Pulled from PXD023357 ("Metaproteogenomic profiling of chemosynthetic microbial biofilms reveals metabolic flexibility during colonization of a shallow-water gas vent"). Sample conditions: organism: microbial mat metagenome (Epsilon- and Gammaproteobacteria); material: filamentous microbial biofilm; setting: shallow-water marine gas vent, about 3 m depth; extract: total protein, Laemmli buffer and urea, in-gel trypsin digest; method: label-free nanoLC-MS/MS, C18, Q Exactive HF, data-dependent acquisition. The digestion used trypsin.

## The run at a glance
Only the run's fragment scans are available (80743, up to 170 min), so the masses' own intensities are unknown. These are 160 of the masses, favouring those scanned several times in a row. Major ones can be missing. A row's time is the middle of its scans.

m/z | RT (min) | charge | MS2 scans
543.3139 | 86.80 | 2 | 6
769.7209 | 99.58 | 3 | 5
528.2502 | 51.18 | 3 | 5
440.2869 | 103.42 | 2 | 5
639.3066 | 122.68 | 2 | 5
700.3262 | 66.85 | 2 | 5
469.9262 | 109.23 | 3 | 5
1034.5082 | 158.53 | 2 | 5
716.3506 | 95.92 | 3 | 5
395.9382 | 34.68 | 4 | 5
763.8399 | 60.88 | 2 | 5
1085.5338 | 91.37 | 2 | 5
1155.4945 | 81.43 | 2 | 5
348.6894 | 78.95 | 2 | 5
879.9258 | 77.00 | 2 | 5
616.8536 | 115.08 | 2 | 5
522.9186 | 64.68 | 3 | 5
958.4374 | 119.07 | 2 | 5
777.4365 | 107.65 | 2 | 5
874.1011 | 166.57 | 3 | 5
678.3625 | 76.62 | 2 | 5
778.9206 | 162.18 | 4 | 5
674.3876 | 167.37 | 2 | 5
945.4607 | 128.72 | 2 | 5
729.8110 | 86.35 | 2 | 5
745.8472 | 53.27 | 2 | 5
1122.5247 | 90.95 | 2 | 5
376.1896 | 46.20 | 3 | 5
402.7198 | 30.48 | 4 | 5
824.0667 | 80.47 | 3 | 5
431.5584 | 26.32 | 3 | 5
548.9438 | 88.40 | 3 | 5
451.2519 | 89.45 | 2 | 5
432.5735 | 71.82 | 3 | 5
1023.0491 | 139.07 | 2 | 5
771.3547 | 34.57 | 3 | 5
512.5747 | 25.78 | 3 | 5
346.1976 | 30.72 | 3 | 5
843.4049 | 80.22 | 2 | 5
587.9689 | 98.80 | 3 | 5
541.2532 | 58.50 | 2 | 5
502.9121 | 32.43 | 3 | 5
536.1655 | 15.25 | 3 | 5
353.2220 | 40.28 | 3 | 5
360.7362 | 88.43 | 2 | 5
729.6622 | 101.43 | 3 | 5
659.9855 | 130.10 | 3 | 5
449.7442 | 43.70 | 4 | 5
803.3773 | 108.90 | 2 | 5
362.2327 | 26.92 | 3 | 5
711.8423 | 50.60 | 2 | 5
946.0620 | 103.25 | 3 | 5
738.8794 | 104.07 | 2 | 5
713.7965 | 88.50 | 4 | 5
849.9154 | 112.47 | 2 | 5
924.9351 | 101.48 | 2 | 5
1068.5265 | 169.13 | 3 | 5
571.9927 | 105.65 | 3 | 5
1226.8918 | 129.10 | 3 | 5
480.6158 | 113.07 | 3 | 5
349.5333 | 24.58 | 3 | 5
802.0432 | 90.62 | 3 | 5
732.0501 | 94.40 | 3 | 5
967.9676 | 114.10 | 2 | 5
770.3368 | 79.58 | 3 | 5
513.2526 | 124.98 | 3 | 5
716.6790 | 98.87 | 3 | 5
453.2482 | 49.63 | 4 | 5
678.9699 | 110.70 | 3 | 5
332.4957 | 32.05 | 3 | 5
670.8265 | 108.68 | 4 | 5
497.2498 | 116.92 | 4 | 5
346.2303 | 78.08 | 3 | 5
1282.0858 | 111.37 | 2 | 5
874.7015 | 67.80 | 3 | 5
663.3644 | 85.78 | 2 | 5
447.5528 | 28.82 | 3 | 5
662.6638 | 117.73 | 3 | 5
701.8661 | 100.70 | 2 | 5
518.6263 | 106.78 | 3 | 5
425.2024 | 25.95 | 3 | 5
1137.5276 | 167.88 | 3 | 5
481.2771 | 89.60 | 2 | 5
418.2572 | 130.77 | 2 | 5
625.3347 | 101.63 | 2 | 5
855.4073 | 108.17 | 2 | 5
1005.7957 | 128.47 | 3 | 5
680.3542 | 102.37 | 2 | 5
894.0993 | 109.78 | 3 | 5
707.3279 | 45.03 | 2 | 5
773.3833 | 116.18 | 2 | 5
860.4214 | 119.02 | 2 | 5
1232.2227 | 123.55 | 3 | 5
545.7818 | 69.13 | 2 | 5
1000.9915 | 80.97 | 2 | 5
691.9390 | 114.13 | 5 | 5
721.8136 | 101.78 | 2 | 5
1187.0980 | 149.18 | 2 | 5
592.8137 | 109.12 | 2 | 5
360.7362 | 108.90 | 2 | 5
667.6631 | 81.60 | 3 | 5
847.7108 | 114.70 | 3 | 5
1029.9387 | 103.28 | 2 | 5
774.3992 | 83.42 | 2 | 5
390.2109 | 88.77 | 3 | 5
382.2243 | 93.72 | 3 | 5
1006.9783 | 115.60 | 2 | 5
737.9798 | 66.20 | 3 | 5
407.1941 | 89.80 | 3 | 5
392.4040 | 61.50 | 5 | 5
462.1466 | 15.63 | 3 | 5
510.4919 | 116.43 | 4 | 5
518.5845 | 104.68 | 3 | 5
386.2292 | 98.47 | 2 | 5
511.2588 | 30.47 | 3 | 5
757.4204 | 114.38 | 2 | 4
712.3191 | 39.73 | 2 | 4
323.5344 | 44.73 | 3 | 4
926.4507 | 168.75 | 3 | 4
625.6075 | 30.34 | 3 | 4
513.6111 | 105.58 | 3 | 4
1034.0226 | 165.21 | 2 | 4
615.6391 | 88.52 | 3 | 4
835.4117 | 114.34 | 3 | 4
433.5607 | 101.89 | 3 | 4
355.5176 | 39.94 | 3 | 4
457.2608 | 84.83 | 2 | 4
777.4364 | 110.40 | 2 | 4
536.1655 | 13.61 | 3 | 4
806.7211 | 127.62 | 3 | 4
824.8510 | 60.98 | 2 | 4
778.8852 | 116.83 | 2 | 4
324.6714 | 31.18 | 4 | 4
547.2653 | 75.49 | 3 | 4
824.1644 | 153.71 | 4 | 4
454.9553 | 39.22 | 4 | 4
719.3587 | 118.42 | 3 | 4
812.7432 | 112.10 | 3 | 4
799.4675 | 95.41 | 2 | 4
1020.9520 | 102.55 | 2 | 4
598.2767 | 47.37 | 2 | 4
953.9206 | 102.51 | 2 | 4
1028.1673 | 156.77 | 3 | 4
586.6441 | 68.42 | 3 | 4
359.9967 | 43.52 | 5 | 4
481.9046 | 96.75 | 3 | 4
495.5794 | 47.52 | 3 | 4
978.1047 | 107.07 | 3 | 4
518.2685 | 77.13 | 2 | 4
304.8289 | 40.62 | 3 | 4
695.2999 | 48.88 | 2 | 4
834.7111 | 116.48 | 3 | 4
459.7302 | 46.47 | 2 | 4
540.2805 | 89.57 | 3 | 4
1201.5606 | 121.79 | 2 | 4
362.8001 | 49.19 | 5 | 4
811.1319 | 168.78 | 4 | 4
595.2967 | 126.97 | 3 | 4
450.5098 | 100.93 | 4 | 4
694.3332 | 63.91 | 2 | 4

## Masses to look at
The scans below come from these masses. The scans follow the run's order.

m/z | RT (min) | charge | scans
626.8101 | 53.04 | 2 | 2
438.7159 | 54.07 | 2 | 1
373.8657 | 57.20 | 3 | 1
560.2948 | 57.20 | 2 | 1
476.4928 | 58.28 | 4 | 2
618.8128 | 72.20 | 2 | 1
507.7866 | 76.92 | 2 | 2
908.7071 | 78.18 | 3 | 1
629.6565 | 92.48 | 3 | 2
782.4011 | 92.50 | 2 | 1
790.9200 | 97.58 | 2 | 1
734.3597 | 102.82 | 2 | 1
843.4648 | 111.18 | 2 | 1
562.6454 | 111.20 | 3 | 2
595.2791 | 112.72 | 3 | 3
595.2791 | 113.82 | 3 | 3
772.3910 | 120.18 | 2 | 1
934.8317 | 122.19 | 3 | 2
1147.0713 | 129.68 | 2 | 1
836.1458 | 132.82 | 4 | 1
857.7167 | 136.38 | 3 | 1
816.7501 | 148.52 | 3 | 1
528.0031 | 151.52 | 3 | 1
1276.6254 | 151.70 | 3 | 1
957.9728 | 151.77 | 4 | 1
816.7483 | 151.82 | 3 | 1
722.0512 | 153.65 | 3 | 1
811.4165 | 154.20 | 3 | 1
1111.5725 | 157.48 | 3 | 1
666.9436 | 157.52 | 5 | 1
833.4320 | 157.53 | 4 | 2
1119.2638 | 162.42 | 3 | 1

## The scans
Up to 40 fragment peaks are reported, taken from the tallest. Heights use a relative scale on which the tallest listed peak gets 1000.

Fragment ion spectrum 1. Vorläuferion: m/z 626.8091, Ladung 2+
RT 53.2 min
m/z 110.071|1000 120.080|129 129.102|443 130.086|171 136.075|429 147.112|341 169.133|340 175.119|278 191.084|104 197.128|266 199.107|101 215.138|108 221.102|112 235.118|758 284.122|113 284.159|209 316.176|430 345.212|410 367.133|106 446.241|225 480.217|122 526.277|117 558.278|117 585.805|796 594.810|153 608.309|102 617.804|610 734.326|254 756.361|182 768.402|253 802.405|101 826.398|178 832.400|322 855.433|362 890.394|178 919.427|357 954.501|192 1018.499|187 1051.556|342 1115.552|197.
Ranking:
1. HPVSPWGM[+15.9949]PTK | 0.99
Peak labels: 147.112 y1; 345.212 y3; 832.400 y7; 919.427 y8; 1018.499 y9; 1115.552 y10; 558.278 y10^2; 235.118 b2; 129.102 y1-H2O; 130.086 y1-NH3; 768.402 y7-CH4SO; 855.433 y8-CH4SO; 954.501 y9-CH4SO; 1051.556 y10-CH4SO; 526.277 y10-CH4SO^2; 316.176 b3-H2O; 890.394 b8-H2O; 594.810 parent-CH4SO^2; 617.804 parent-H2O^2; 169.133 internal PV-CO; 197.128 internal PV; 199.107 internal PT; 284.159 internal PVS; 110.071 H immonium

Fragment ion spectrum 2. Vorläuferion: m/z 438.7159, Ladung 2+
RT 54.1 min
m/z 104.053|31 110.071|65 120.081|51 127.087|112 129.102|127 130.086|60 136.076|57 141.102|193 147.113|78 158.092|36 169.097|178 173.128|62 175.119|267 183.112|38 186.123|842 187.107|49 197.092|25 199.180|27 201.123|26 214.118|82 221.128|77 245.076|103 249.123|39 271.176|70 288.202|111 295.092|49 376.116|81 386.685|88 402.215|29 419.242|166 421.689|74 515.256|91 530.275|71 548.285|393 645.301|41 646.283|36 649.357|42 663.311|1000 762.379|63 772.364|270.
Ranking: none found

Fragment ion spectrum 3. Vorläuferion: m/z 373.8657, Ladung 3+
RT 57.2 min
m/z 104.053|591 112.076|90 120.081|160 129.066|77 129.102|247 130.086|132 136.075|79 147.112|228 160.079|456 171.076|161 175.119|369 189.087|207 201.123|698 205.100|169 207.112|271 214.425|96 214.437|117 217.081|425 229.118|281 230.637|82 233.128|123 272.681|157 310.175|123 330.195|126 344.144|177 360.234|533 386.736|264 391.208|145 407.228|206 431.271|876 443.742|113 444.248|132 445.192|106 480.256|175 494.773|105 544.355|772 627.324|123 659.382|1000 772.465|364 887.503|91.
Ranking:
1. MTDLDLAGKR | 0.90
2. MTDIDLAGKR | 0.10
Mass alone cannot separate the I and L versions.
Peak labels (best match): 175.119 y1; 360.234 y3; 431.271 y4; 544.355 y5; 272.681 y5^2; 659.382 y6; 330.195 y6^2; 772.465 y7; 386.736 y7^2; 444.248 y8^2; 494.773 y9^2; 205.100 a2; 129.066 internal AG; 189.087 internal TD-CO; 201.123 internal DL-CO; 217.081 internal TD; 229.118 internal DL; 344.144 internal DLD; 445.192 internal TDLD; 104.053 M immonium

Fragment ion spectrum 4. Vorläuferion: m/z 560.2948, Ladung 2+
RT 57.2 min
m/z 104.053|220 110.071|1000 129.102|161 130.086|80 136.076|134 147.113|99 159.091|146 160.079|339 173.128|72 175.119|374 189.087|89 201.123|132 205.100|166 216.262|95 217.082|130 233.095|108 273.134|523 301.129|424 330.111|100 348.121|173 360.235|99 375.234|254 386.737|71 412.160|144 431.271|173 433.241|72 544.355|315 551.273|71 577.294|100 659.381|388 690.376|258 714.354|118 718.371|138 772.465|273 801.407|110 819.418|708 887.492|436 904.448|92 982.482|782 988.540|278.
The same neutral mass as scan 3, at another charge and at about the same time. The peaks in common include scan 3's y1, y3, y4, y5, y6, y7 and y7^2.
Ranking:
1. MTDLDLAGKR | 0.90
2. MTDIDLAGKR | 0.10
Mass alone cannot separate the I and L versions.
Peak labels (best match): 175.119 y1; 360.235 y3; 431.271 y4; 544.355 y5; 659.381 y6; 772.465 y7; 386.737 y7^2; 887.492 y8; 988.540 y9; 233.095 b2; 348.121 b3; 330.111 b3-H2O; 205.100 a2; 104.053 M immonium
Further peaks fit a co-eluting peptide: HYELSDSIR, charge 2, m/z 560.28; its peaks: 301.129 b2; 375.234 y3; 577.294 y5; 690.376 y6; 819.418 y7; 982.482 y8

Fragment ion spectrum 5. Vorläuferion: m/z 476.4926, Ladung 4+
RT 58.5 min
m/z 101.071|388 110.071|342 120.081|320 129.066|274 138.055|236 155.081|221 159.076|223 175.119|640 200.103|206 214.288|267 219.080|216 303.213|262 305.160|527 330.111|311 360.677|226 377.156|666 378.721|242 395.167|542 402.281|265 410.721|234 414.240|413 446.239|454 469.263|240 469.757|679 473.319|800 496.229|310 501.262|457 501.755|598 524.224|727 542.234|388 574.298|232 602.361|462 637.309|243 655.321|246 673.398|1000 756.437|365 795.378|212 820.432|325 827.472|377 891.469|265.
Ranking:
1. EQHFITGAQAM[+15.9949]AEAVKR | 0.99
Peak labels: 175.119 y1; 303.213 y2; 402.281 y3; 473.319 y4; 602.361 y5; 673.398 y6; 820.432 y7; 410.721 y7^2; 891.469 y8; 446.239 y8^2; 574.298 y11^2; 395.167 b3; 542.234 b4; 655.321 b5; 756.437 y7-CH4SO; 378.721 y7-CH4SO^2; 827.472 y8-CH4SO; 414.240 y8-CH4SO^2; 501.262 y9-H2O^2; 501.755 y9-NH3^2; 377.156 b3-H2O; 524.224 b4-H2O; 637.309 b5-H2O; 795.378 b7-H2O; 129.066 internal GA; 159.076 internal TG; 200.103 internal AQ; 219.080 internal AM[+15.9949]; 101.071 Q immonium; 110.071 H immonium; 120.081 F immonium

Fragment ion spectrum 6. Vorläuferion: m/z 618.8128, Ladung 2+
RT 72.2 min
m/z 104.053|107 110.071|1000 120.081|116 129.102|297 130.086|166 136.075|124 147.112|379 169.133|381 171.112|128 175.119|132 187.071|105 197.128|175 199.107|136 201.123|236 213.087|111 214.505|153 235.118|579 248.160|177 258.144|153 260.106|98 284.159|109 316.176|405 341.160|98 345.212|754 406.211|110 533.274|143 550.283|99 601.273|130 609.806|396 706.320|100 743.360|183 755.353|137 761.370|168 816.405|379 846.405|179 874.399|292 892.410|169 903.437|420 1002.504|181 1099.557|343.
Compared with scan 1, the neutral mass is about 15.99 Da lighter. Recurring here: that scan's b2, y1 and y3. Shifted by that mass, divided by the ion's charge: scan 1's y7 to 816.405, y8 to 903.437, y9 to 1002.504, y10 to 1099.557, y10^2 to 550.283.
Ranking:
1. HPVSPWGMPTK | 0.99
Peak labels: 147.112 y1; 248.160 y2; 345.212 y3; 533.274 y5; 816.405 y7; 903.437 y8; 1002.504 y9; 1099.557 y10; 550.283 y10^2; 235.118 b2; 761.370 b7; 892.410 b8; 129.102 y1-H2O; 130.086 y1-NH3; 316.176 b3-H2O; 743.360 b7-H2O; 874.399 b8-H2O; 609.806 parent-H2O^2; 169.133 internal PV-CO; 171.112 internal PT-CO; 197.128 internal PV; 199.107 internal PT; 284.159 internal PVS; 341.160 internal PWG; 104.053 M immonium; 110.071 H immonium

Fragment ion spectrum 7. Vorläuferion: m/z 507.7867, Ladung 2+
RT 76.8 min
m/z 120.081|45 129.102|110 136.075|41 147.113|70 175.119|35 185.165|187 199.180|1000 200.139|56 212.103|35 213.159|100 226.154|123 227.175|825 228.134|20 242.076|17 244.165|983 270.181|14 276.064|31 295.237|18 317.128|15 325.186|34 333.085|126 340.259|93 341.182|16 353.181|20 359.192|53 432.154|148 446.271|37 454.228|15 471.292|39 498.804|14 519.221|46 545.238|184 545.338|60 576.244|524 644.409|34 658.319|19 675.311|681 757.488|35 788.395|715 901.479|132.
Ranking:
1. ILIVGC[+57.0215]DPK | 0.99
Peak labels: 147.113 y1; 244.165 y2; 359.192 y3; 519.221 y4; 576.244 y5; 675.311 y6; 788.395 y7; 901.479 y8; 227.175 b2; 340.259 b3; 129.102 y1-H2O; 226.154 y2-H2O; 341.182 y3-H2O; 199.180 a2; 185.165 internal IV-CO; 213.159 internal IV; 270.181 internal IVG; 276.064 internal C[+57.0215]D; 317.128 internal VGC[+57.0215]; 333.085 internal GC[+57.0215]D; 432.154 internal VGC[+57.0215]D

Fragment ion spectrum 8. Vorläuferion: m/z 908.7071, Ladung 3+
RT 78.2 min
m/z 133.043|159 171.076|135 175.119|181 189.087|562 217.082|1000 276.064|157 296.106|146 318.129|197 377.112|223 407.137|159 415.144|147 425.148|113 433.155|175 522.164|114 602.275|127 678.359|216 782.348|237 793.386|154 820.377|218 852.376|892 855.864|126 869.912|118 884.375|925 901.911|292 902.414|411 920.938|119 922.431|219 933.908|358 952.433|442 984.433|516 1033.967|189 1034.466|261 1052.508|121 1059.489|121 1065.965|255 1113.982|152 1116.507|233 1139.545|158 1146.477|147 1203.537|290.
Ranking: unassigned

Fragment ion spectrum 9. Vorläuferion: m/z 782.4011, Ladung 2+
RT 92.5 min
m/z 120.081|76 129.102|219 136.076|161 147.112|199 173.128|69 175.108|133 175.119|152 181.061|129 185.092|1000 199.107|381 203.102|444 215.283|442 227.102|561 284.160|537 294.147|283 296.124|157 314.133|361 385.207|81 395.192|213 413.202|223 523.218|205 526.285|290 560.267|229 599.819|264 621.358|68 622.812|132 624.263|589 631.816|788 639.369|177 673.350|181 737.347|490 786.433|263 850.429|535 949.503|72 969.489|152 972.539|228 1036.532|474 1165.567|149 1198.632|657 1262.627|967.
Ranking:
1. TTVPESVLITNDM[+15.9949]K | 0.99
Peak labels: 147.112 y1; 294.147 y2; 523.218 y4; 624.263 y5; 737.347 y6; 850.429 y7; 949.503 y8; 1036.532 y9; 1165.567 y10; 1262.627 y11; 631.816 y11^2; 203.102 b2; 129.102 y1-H2O; 560.267 y5-CH4SO; 673.350 y6-CH4SO; 786.433 y7-CH4SO; 972.539 y9-CH4SO; 1198.632 y11-CH4SO; 599.819 y11-CH4SO^2; 622.812 y11-H2O^2; 185.092 b2-H2O; 284.160 b3-H2O; 175.108 a2; 199.107 internal PE-CO; 227.102 internal PE; 296.124 internal PES-H2O; 314.133 internal PES; 413.202 internal VPES; 526.285 internal PESVL; 639.369 internal PESVLI

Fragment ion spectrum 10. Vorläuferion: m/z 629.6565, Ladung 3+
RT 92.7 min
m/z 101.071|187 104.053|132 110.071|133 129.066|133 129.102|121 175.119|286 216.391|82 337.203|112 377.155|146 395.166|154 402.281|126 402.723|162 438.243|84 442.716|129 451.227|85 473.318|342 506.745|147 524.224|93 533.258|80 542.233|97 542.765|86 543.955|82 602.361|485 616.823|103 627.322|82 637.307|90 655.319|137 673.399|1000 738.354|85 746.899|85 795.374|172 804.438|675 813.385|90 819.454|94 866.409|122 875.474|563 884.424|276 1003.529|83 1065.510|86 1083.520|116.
Compared with scan 5, this peptide measures about 15.99 Da lighter. The peaks in common include that scan's b3, b4, b5, y1, y3, y4, y5 and y6. Shifted by that mass, divided by the ion's charge: that scan's y7 to 804.438, y7^2 to 402.723, y8 to 875.474, y8^2 to 438.243.
Ranking:
1. EQHFITGAQAMAEAVKR | 0.99
Peak labels: 175.119 y1; 402.281 y3; 473.318 y4; 602.361 y5; 673.399 y6; 337.203 y6^2; 804.438 y7; 402.723 y7^2; 875.474 y8; 438.243 y8^2; 1003.529 y9; 616.823 y12^2; 746.899 y14^2; 543.955 y15^3; 395.166 b3; 542.233 b4; 655.319 b5; 813.385 b7; 884.424 b8; 442.716 b8^2; 506.745 b9^2; 1083.520 b10; 377.155 b3-H2O; 524.224 b4-H2O; 637.307 b5-H2O; 738.354 b6-H2O; 795.374 b7-H2O; 866.409 b8-H2O; 1065.510 b10-H2O; 533.258 b10-H2O^2; 627.322 a5; 129.066 internal GA; 101.071 Q immonium; 104.053 M immonium; 110.071 H immonium

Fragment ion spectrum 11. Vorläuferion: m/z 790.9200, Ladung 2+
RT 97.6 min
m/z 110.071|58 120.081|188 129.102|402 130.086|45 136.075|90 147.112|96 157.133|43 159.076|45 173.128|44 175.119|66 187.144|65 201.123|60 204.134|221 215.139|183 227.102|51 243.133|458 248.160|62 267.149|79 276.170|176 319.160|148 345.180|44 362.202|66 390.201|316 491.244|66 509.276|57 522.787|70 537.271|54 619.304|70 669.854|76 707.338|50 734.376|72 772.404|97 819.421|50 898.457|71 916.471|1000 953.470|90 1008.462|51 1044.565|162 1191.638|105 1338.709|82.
Ranking:
1. IEFFKPSIQENTK | 0.99
Peak labels: 147.112 y1; 248.160 y2; 362.202 y3; 491.244 y4; 619.304 y5; 819.421 y7; 916.471 y8; 1044.565 y9; 522.787 y9^2; 1191.638 y10; 1338.709 y11; 669.854 y11^2; 734.376 y12^2; 243.133 b2; 390.201 b3; 537.271 b4; 129.102 y1-H2O; 130.086 y1-NH3; 345.180 y3-NH3; 898.457 y8-H2O; 215.139 a2; 509.276 a4; 173.128 internal SI-CO; 201.123 internal SI; 276.170 internal FK; 120.081 F immonium

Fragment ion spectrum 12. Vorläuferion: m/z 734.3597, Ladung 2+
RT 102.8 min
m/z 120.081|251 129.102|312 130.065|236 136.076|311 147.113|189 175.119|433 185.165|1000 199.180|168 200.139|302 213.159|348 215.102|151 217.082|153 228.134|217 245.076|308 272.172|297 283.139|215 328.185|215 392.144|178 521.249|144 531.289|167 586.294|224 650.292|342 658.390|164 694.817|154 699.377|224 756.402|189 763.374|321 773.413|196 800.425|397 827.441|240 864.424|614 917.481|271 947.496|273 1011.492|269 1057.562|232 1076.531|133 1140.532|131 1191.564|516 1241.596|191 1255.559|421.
Ranking: unknown

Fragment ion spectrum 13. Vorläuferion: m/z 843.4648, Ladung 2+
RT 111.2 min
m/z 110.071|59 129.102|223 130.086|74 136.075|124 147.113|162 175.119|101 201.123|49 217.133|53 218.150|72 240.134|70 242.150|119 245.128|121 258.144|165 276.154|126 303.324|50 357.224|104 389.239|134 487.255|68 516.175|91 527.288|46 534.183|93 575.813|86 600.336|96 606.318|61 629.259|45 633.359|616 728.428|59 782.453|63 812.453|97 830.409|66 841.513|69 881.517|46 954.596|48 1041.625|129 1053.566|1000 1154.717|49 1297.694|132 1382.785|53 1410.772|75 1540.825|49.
Ranking:
1. SLRPTVQVGDPFIEK | 0.99
Peak labels: 147.113 y1; 276.154 y2; 389.239 y3; 633.359 y5; 201.123 b2; 357.224 b3; 782.453 b7; 881.517 b8; 1053.566 b10; 527.288 b10^2; 575.813 b11^2; 1297.694 b12; 1410.772 b13; 129.102 y1-H2O; 130.086 y1-NH3; 258.144 y2-H2O; 1382.785 a13; 217.133 internal PF-CO; 245.128 internal PF; 487.255 internal PFIE

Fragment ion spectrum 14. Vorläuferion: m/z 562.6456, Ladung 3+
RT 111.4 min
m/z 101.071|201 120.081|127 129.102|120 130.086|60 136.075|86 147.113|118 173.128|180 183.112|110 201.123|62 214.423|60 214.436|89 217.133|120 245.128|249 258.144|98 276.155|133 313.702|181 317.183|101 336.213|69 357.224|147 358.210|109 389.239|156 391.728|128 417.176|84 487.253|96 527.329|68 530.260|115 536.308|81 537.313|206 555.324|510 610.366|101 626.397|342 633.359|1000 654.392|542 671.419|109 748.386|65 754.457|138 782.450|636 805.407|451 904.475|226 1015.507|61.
Same neutral mass as scan 13, in a different charge state and at about the same time. Recurring here: that scan's b2, b3, b7, y1, y2, y3 and y5.
Ranking:
1. SLRPTVQVGDPFIEK | 0.99
Peak labels: 147.113 y1; 276.155 y2; 389.239 y3; 536.308 y4; 633.359 y5; 317.183 y5^2; 748.386 y6; 805.407 y7; 904.475 y8; 201.123 b2; 357.224 b3; 555.324 b5; 654.392 b6; 782.450 b7; 391.728 b7^2; 129.102 y1-H2O; 130.086 y1-NH3; 258.144 y2-H2O; 1015.507 y9-NH3; 183.112 b2-H2O; 537.313 b5-H2O; 173.128 a2; 527.329 a5; 626.397 a6; 754.457 a7; 217.133 internal PF-CO; 245.128 internal PF; 358.210 internal PFI; 417.176 internal GDPF; 487.253 internal PFIE; 101.071 Q immonium; 120.081 F immonium

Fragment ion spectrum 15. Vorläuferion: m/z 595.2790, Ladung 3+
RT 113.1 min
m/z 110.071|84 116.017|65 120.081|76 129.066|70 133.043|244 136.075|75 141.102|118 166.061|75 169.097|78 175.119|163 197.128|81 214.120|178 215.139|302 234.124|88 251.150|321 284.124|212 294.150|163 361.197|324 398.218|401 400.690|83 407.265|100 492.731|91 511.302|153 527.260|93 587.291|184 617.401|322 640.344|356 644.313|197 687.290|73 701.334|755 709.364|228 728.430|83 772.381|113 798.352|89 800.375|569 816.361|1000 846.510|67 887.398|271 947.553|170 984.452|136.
Ranking:
1. IHFLEC[+57.0215]PAN[+0.9840]GGPEWR | 0.99
Peak labels: 175.119 y1; 361.197 y2; 587.291 y4; 294.150 y4^2; 644.313 y5; 701.334 y6; 816.361 y7; 887.398 y8; 984.452 y9; 492.731 y9^2; 251.150 b2; 398.218 b3; 511.302 b4; 640.344 b5; 800.375 b6; 400.690 b6^2; 798.352 y7-H2O; 772.381 a6; 141.102 internal PA-CO; 169.097 internal PA; 284.124 internal PAN[+0.9840]; 527.260 internal HFLE; 110.071 H immonium; 120.081 F immonium; 133.043 C(cam) immonium

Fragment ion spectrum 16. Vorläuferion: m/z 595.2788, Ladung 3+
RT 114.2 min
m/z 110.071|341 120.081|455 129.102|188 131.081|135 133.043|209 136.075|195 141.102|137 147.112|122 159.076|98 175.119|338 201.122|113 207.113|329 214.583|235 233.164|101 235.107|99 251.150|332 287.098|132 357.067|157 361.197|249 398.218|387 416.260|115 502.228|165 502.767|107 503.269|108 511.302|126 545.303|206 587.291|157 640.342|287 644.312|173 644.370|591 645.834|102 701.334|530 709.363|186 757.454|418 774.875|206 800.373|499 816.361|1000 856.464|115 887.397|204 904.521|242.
The same precursor as scan 15. Recurring here: that scan's b6, y1, y2, y4, y5, y6, y7 and y8.
Ranking:
1. IHFLEC[+57.0215]PAN[+0.9840]GGPEWR | 0.99
Peak labels: 175.119 y1; 361.197 y2; 587.291 y4; 644.312 y5; 701.334 y6; 816.361 y7; 887.397 y8; 251.150 b2; 398.218 b3; 511.302 b4; 640.342 b5; 800.373 b6; 110.071 H immonium; 120.081 F immonium; 133.043 C(cam) immonium

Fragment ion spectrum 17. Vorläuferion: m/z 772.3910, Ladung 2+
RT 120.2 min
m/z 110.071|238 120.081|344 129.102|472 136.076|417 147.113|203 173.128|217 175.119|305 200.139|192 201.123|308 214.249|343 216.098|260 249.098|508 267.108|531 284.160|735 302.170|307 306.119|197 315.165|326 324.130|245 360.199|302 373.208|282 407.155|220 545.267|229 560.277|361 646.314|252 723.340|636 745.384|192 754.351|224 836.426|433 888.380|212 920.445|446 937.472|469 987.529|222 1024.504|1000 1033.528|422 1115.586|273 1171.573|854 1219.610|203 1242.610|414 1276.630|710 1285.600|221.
Ranking:
1. STLAFSTLYAEGQR | 0.99
Peak labels: 175.119 y1; 360.199 y3; 560.277 y5; 723.340 y6; 836.426 y7; 937.472 y8; 1024.504 y9; 1171.573 y10; 1242.610 y11; 302.170 b3; 373.208 b4; 920.445 y8-NH3; 284.160 b3-H2O; 120.081 F immonium; 136.076 Y immonium

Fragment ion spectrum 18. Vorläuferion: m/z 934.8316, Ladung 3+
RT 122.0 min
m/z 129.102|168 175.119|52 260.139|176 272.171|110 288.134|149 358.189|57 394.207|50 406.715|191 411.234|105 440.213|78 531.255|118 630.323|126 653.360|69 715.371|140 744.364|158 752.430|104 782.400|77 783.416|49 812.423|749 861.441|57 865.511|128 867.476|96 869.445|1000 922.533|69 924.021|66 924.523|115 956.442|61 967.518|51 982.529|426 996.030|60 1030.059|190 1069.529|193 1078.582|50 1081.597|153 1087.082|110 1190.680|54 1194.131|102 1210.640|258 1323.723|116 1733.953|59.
Ranking: none found

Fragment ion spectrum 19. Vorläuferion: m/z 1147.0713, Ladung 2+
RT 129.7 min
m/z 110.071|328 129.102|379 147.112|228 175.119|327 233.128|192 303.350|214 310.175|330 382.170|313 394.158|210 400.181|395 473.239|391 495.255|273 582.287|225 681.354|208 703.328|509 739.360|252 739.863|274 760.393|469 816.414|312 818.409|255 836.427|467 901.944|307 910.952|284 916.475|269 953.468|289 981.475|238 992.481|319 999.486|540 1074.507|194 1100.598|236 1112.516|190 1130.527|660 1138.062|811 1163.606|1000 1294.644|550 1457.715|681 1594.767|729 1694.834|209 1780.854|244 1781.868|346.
Ranking:
1. EGVNISVHYMPLHLTEYYK | 0.99
Peak labels: 147.112 y1; 310.175 y2; 473.239 y3; 703.328 y5; 816.414 y6; 953.468 y7; 1163.606 y9; 1294.644 y10; 1457.715 y11; 1594.767 y12; 1780.854 y14; 400.181 b4; 836.427 b8; 999.486 b9; 1130.527 b10; 739.360 b13^2; 910.952 b16^2; 992.481 b17^2; 129.102 y1-H2O; 382.170 b4-H2O; 495.255 b5-H2O; 582.287 b6-H2O; 681.354 b7-H2O; 818.409 b8-H2O; 981.475 b9-H2O; 1112.516 b10-H2O; 901.944 b16-H2O^2; 1138.062 parent-H2O^2; 394.158 internal TEY; 110.071 H immonium; 739.863 b13^2 iso1; 1781.868 y14 iso1

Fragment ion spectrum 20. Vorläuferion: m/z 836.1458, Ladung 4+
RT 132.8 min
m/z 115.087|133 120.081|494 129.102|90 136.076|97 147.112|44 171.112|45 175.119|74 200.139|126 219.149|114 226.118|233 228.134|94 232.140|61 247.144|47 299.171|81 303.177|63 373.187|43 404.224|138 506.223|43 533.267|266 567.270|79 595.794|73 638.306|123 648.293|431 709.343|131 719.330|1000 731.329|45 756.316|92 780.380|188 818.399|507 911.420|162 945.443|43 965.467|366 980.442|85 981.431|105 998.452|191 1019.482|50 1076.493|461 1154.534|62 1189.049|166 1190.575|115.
Ranking: no peptide assigned

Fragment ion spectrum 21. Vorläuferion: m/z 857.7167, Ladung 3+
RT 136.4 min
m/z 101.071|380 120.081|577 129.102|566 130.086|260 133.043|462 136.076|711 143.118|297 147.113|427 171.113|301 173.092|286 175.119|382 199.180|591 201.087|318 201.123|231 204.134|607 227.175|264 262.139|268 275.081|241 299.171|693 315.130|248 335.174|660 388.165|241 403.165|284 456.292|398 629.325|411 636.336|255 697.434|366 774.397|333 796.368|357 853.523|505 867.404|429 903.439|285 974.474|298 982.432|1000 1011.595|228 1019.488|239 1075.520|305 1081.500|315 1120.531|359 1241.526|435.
Ranking:
1. GLQLEC[+57.0215]INC[+57.0215]LEC[+57.0215]VDAC[+57.0215]TTVMGK | 0.99
Peak labels: 147.113 y1; 204.134 y2; 335.174 y3; 636.336 y6; 796.368 y7; 867.404 y8; 982.432 y9; 1081.500 y10; 1241.526 y11; 171.113 b2; 299.171 b3; 129.102 y1-H2O; 130.086 y1-NH3; 143.118 a2; 388.165 internal C[+57.0215]IN; 403.165 internal LEC[+57.0215]; 101.071 Q immonium; 133.043 C(cam) immonium

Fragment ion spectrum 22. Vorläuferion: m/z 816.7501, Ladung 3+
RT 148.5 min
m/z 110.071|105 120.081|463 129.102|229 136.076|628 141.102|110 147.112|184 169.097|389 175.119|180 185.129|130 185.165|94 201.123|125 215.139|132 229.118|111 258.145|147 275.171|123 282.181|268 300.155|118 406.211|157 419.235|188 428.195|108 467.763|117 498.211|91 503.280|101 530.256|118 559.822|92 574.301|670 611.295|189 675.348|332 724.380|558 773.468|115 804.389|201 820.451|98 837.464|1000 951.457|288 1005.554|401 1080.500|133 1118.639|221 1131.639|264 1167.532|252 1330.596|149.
Ranking:
1. HNM[+15.9949]VLLLPALYSEFETPAMQK | 0.99
Peak labels: 147.112 y1; 275.171 y2; 406.211 y3; 574.301 y5; 675.348 y6; 804.389 y7; 951.457 y8; 1080.500 y9; 1167.532 y10; 1330.596 y11; 498.211 b4; 611.295 b5; 724.380 b6; 837.464 b7; 419.235 b7^2; 467.763 b8^2; 1005.554 b9; 503.280 b9^2; 1118.639 b10; 559.822 b10^2; 129.102 y1-H2O; 258.145 y2-NH3; 773.468 b7-CH4SO; 141.102 internal PA-CO; 169.097 internal PA; 185.129 internal AL; 282.181 internal LPA; 428.195 internal PAMQ; 110.071 H immonium; 120.081 F immonium; 136.076 Y immonium

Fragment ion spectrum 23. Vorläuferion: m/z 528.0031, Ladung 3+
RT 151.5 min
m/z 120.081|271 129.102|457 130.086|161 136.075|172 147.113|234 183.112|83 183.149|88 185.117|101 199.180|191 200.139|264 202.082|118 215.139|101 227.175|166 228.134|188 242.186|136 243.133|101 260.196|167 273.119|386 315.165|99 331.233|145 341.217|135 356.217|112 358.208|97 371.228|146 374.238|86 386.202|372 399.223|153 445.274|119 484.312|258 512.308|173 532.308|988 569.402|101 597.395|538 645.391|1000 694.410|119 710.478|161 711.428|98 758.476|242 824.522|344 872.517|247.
Ranking:
1. LKEILINLLSNAIK | 0.50
2. IKEILINLLSNAIK | 0.50
Mass alone cannot separate the I and L versions.
Peak labels (best match): 147.113 y1; 260.196 y2; 331.233 y3; 445.274 y4; 532.308 y5; 645.391 y6; 758.476 y7; 872.517 y8; 242.186 b2; 371.228 b3; 484.312 b4; 597.395 b5; 710.478 b6; 824.522 b7; 129.102 y1-H2O; 130.086 y1-NH3; 569.402 a5; 199.180 internal IL-CO; 200.139 internal IN-CO; 202.082 internal SN; 215.139 internal EI-CO; 227.175 internal IL; 228.134 internal IN; 243.133 internal EI; 273.119 internal SNA; 315.165 internal LSN; 341.217 internal LIN; 356.217 internal EIL; 386.202 internal LSNA

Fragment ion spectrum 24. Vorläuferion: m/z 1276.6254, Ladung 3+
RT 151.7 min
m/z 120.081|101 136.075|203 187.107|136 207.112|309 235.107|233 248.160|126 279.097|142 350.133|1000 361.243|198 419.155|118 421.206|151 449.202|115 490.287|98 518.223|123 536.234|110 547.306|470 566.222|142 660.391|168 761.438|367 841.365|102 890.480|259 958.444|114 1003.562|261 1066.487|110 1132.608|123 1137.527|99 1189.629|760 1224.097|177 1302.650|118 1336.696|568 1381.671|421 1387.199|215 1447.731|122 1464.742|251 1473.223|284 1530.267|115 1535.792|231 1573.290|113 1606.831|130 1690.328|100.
Ranking:
1. AYDVSFSLGDGLRPGSLADANDAAQFGELETLGELTK | 0.99
Peak labels: 248.160 y2; 361.243 y3; 490.287 y4; 547.306 y5; 660.391 y6; 761.438 y7; 890.480 y8; 1003.562 y9; 1132.608 y10; 1189.629 y11; 1336.696 y12; 1464.742 y13; 1535.792 y14; 1606.831 y15; 1224.097 y24^2; 1387.199 y27^2; 1473.223 y29^2; 1573.290 y31^2; 1690.328 y33^2; 235.107 b2; 350.133 b3; 449.202 b4; 536.234 b5; 1381.671 b13; 1447.731 y13-NH3; 518.223 b5-H2O; 207.112 a2; 421.206 a4; 187.107 internal VS; 279.097 internal YD; 120.081 F immonium; 136.075 Y immonium

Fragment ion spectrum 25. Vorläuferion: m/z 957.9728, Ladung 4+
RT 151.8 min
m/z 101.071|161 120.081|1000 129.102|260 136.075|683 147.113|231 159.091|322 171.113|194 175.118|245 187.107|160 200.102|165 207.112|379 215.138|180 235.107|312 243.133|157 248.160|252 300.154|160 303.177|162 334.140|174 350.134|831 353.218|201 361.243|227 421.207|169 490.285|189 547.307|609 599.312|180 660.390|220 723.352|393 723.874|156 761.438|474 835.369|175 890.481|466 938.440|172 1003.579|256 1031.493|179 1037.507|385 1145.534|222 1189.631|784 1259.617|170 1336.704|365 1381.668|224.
Ranking:
1. AYDVSFSLGDGLRPGSLADANDAAQFGELETLGELTK isolated at M+1 | 0.90
Peak labels: 147.113 y1; 248.160 y2; 361.243 y3; 490.285 y4; 547.307 y5; 660.390 y6; 761.438 y7; 890.481 y8; 1189.631 y11; 1336.704 y12; 235.107 b2; 350.134 b3; 1381.668 b13; 129.102 y1-H2O; 723.874 y13-H2O^2; 207.112 a2; 171.113 internal LG; 187.107 internal VS; 200.102 internal AQ; 215.138 internal TL; 243.133 internal EL; 300.154 internal LAD; 334.140 internal FGE; 421.207 internal VSFS; 101.071 Q immonium; 120.081 F immonium; 136.075 Y immonium

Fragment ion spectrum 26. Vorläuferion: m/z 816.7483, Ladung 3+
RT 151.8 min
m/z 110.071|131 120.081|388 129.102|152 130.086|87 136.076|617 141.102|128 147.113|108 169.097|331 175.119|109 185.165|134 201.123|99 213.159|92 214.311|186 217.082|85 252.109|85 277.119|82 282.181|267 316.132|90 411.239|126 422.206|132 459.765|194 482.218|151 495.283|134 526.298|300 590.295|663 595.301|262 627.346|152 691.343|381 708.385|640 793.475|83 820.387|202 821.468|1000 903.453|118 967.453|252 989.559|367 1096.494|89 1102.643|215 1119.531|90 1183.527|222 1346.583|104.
Ranking:
1. HNMVLLLPALYSEFETPAM[+15.9949]QK | 0.99
Peak labels: 147.113 y1; 422.206 y3; 590.295 y5; 691.343 y6; 820.387 y7; 967.453 y8; 1096.494 y9; 1183.527 y10; 1346.583 y11; 252.109 b2; 482.218 b4; 595.301 b5; 708.385 b6; 821.468 b7; 411.239 b7^2; 459.765 b8^2; 989.559 b9; 495.283 b9^2; 1102.643 b10; 129.102 y1-H2O; 130.086 y1-NH3; 526.298 y5-CH4SO; 627.346 y6-CH4SO; 903.453 y8-CH4SO; 1119.531 y10-CH4SO; 793.475 a7; 141.102 internal PA-CO; 169.097 internal PA; 185.165 internal VL-CO; 213.159 internal VL; 217.082 internal SE; 277.119 internal EF; 282.181 internal LPA; 316.132 internal PAM[+15.9949]; 110.071 H immonium; 120.081 F immonium; 136.076 Y immonium

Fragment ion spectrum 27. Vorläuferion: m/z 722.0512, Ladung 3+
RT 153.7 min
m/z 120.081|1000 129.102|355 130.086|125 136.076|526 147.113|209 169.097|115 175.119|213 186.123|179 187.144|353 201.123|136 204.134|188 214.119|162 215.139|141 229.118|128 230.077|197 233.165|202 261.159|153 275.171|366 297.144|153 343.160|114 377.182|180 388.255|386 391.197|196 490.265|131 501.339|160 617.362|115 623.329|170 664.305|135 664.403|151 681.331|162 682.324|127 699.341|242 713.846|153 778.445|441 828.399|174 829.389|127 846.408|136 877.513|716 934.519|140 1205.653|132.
Ranking:
1. ENKNNVFIDNVVNYIIAGK | 0.99
Peak labels: 147.113 y1; 204.134 y2; 275.171 y3; 388.255 y4; 501.339 y5; 664.403 y6; 778.445 y7; 877.513 y8; 1205.653 y11; 699.341 b6; 846.408 b7; 129.102 y1-H2O; 130.086 y1-NH3; 186.123 y2-H2O; 681.331 b6-H2O; 828.399 b7-H2O; 829.389 b7-NH3; 201.123 internal ID-CO; 214.119 internal NV; 229.118 internal ID; 230.077 internal DN; 233.165 internal FI-CO; 261.159 internal FI; 343.160 internal IDN; 377.182 internal VNY; 391.197 internal NYI; 490.265 internal VNYI; 120.081 F immonium; 136.076 Y immonium

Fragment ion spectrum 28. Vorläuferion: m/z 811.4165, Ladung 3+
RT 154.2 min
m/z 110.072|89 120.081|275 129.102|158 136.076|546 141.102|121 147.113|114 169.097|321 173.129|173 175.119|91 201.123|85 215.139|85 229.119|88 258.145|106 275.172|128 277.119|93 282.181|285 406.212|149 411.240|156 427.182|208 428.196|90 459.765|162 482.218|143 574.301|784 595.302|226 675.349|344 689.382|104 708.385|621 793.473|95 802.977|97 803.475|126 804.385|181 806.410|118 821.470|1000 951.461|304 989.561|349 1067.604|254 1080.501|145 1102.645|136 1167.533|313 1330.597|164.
Against scan 26, this peptide measures about 16.00 Da lighter. Recurring here: scan 26's b5, b6, b7, b7^2, b8^2, b9, b10 and y1. Moved by the same mass: that scan's y3 to 406.212, y5 to 574.301, y6 to 675.349, y7 to 804.385, y8 to 951.461.
Ranking:
1. HNMVLLLPALYSEFETPAMQK | 0.99
Peak labels: 147.113 y1; 275.172 y2; 406.212 y3; 574.301 y5; 675.349 y6; 804.385 y7; 951.461 y8; 1080.501 y9; 1167.533 y10; 1330.597 y11; 482.218 b4; 595.302 b5; 708.385 b6; 821.470 b7; 411.240 b7^2; 459.765 b8^2; 989.561 b9; 1102.645 b10; 129.102 y1-H2O; 258.145 y2-NH3; 806.410 b14-NH3^2; 793.473 a7; 141.102 internal PA-CO; 169.097 internal PA; 277.119 internal EF; 282.181 internal LPA; 428.196 internal PAMQ; 110.072 H immonium; 120.081 F immonium; 136.076 Y immonium

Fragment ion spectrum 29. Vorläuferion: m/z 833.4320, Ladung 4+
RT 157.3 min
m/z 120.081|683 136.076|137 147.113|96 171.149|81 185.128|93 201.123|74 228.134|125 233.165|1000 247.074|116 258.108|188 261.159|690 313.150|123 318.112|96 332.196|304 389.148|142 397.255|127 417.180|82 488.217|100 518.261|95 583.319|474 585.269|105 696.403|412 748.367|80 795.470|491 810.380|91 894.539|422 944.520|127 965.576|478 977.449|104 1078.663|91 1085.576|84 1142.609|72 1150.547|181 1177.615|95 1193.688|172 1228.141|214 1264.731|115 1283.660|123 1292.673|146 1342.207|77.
Ranking:
1. FLAADMVQTANSGHPGAPMGLADIAVVLGEHLK | 0.99
Peak labels: 147.113 y1; 397.255 y3; 583.319 y5; 696.403 y6; 795.470 y7; 894.539 y8; 965.576 y9; 1078.663 y10; 1193.688 y11; 1264.731 y12; 944.520 y19^2; 1177.615 y24^2; 1228.141 y25^2; 261.159 b2; 332.196 b3; 518.261 b5; 748.367 b7; 977.449 b20^2; 1283.660 y26-NH3^2; 233.165 a2; 185.128 internal LA; 228.134 internal VQ; 247.074 internal DM; 258.108 internal AAD; 318.112 internal ADM; 389.148 internal AADM; 417.180 internal ADMV; 585.269 internal PMGLAD; 120.081 F immonium

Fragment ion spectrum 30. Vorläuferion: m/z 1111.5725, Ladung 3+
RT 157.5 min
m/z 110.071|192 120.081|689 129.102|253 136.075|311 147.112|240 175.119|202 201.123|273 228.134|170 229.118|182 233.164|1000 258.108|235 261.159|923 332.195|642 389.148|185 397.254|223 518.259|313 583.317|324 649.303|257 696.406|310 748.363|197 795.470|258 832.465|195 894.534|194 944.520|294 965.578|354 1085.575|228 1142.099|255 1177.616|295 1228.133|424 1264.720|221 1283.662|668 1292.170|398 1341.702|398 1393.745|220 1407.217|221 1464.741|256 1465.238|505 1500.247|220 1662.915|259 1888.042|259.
Ranking:
1. FLAADMVQTANSGHPGAPMGLADIAVVLGEHLK isolated at M+2 | 0.99
Peak labels: 147.112 y1; 397.254 y3; 583.317 y5; 696.406 y6; 795.470 y7; 894.534 y8; 965.578 y9; 1264.720 y12; 1662.915 y16; 1888.042 y19; 944.520 y19^2; 1142.099 y23^2; 1177.616 y24^2; 1228.133 y25^2; 1292.170 y26^2; 1341.702 y27^2; 1407.217 y28^2; 1464.741 y29^2; 1500.247 y30^2; 261.159 b2; 332.195 b3; 518.259 b5; 649.303 b6; 748.363 b7; 129.102 y1-H2O; 1283.662 y26-NH3^2; 233.164 a2; 201.123 internal DI-CO; 228.134 internal VQ; 229.118 internal DI; 258.108 internal AAD; 389.148 internal AADM; 110.071 H immonium; 120.081 F immonium; 1465.238 y29^2 iso1

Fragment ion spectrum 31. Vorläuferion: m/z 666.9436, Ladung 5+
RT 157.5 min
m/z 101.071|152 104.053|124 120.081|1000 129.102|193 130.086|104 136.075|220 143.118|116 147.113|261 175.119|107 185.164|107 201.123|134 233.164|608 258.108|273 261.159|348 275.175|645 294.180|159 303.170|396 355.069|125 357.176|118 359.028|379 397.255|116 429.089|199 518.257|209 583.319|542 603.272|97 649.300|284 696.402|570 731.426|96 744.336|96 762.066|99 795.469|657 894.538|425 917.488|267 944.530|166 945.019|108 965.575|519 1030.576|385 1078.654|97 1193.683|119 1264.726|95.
The same neutral mass as scan 29, in a different charge state and at about the same time. Shared peaks include that scan's y5, y6, y7, y8, y9, y10, y11 and y12.
Ranking:
1. FLAADMVQTANSGHPGAPMGLADIAVVLGEHLK | 0.90
Peak labels: 147.113 y1; 397.255 y3; 583.319 y5; 696.402 y6; 795.469 y7; 894.538 y8; 965.575 y9; 1078.654 y10; 1193.683 y11; 1264.726 y12; 261.159 b2; 518.257 b5; 649.300 b6; 129.102 y1-H2O; 130.086 y1-NH3; 233.164 a2; 258.108 internal AAD; 357.176 internal GLAD; 101.071 Q immonium; 104.053 M immonium; 120.081 F immonium

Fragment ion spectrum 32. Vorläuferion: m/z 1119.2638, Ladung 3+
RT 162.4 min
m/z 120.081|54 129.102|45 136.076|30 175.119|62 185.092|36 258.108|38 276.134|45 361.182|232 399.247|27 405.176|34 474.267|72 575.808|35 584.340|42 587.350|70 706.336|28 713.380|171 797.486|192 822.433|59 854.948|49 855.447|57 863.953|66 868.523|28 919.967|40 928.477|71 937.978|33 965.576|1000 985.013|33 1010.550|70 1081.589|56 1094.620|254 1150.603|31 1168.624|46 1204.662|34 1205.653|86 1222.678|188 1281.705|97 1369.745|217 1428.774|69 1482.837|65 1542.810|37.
Ranking:
1. KPTGSIEPSIASLFNTTELFQEPAPLLIGER | 0.99
Peak labels: 175.119 y1; 361.182 y3; 474.267 y4; 587.350 y5; 797.486 y7; 399.247 y7^2; 868.523 y8; 965.576 y9; 1094.620 y10; 1222.678 y11; 1369.745 y12; 1482.837 y13; 584.340 b6; 713.380 b7; 1010.550 b10; 1081.589 b11; 1168.624 b12; 1281.705 b13; 1428.774 b14; 1542.810 b15; 822.433 b16^2; 1204.662 y11-H2O; 1205.653 y11-NH3; 1150.603 b12-H2O; 575.808 b12-H2O^2; 863.953 b17-H2O^2; 928.477 b18-H2O^2; 985.013 b19-H2O^2; 185.092 internal PS; 258.108 internal QE; 276.134 internal FQ; 405.176 internal FQE; 120.081 F immonium

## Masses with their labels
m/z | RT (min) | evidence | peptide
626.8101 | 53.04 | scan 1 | HPVSPWGM[+15.9949]PTK
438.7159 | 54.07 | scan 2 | unknown
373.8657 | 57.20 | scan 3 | MTDLDLAGKR
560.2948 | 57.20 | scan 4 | MTDLDLAGKR
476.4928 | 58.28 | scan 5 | EQHFITGAQAM[+15.9949]AEAVKR
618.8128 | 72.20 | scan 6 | HPVSPWGMPTK
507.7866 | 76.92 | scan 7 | ILIVGC[+57.0215]DPK
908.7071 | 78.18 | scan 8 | unknown
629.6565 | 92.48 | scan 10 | EQHFITGAQAMAEAVKR
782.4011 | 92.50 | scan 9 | TTVPESVLITNDM[+15.9949]K
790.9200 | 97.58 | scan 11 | IEFFKPSIQENTK
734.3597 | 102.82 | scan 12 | unknown
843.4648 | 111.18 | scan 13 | SLRPTVQVGDPFIEK
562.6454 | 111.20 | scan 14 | SLRPTVQVGDPFIEK
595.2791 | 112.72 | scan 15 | IHFLEC[+57.0215]PAN[+0.9840]GGPEWR
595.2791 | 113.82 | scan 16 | IHFLEC[+57.0215]PAN[+0.9840]GGPEWR
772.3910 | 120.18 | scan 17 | STLAFSTLYAEGQR
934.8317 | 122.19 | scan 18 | unknown
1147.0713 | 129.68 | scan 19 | EGVNISVHYMPLHLTEYYK
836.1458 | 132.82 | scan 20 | unknown
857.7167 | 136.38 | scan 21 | GLQLEC[+57.0215]INC[+57.0215]LEC[+57.0215]VDAC[+57.0215]TTVMGK
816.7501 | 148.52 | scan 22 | HNM[+15.9949]VLLLPALYSEFETPAMQK
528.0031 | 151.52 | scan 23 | LKEILINLLSNAIK (I or L uncertain)
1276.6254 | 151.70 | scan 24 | AYDVSFSLGDGLRPGSLADANDAAQFGELETLGELTK
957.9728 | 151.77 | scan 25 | AYDVSFSLGDGLRPGSLADANDAAQFGELETLGELTK isolated at M+1
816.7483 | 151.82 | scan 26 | HNMVLLLPALYSEFETPAM[+15.9949]QK
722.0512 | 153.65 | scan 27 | ENKNNVFIDNVVNYIIAGK
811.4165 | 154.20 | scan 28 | HNMVLLLPALYSEFETPAMQK
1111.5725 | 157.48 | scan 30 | FLAADMVQTANSGHPGAPMGLADIAVVLGEHLK isolated at M+2
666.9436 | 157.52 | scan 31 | FLAADMVQTANSGHPGAPMGLADIAVVLGEHLK
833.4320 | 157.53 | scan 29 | FLAADMVQTANSGHPGAPMGLADIAVVLGEHLK
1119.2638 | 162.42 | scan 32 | KPTGSIEPSIASLFNTTELFQEPAPLLIGER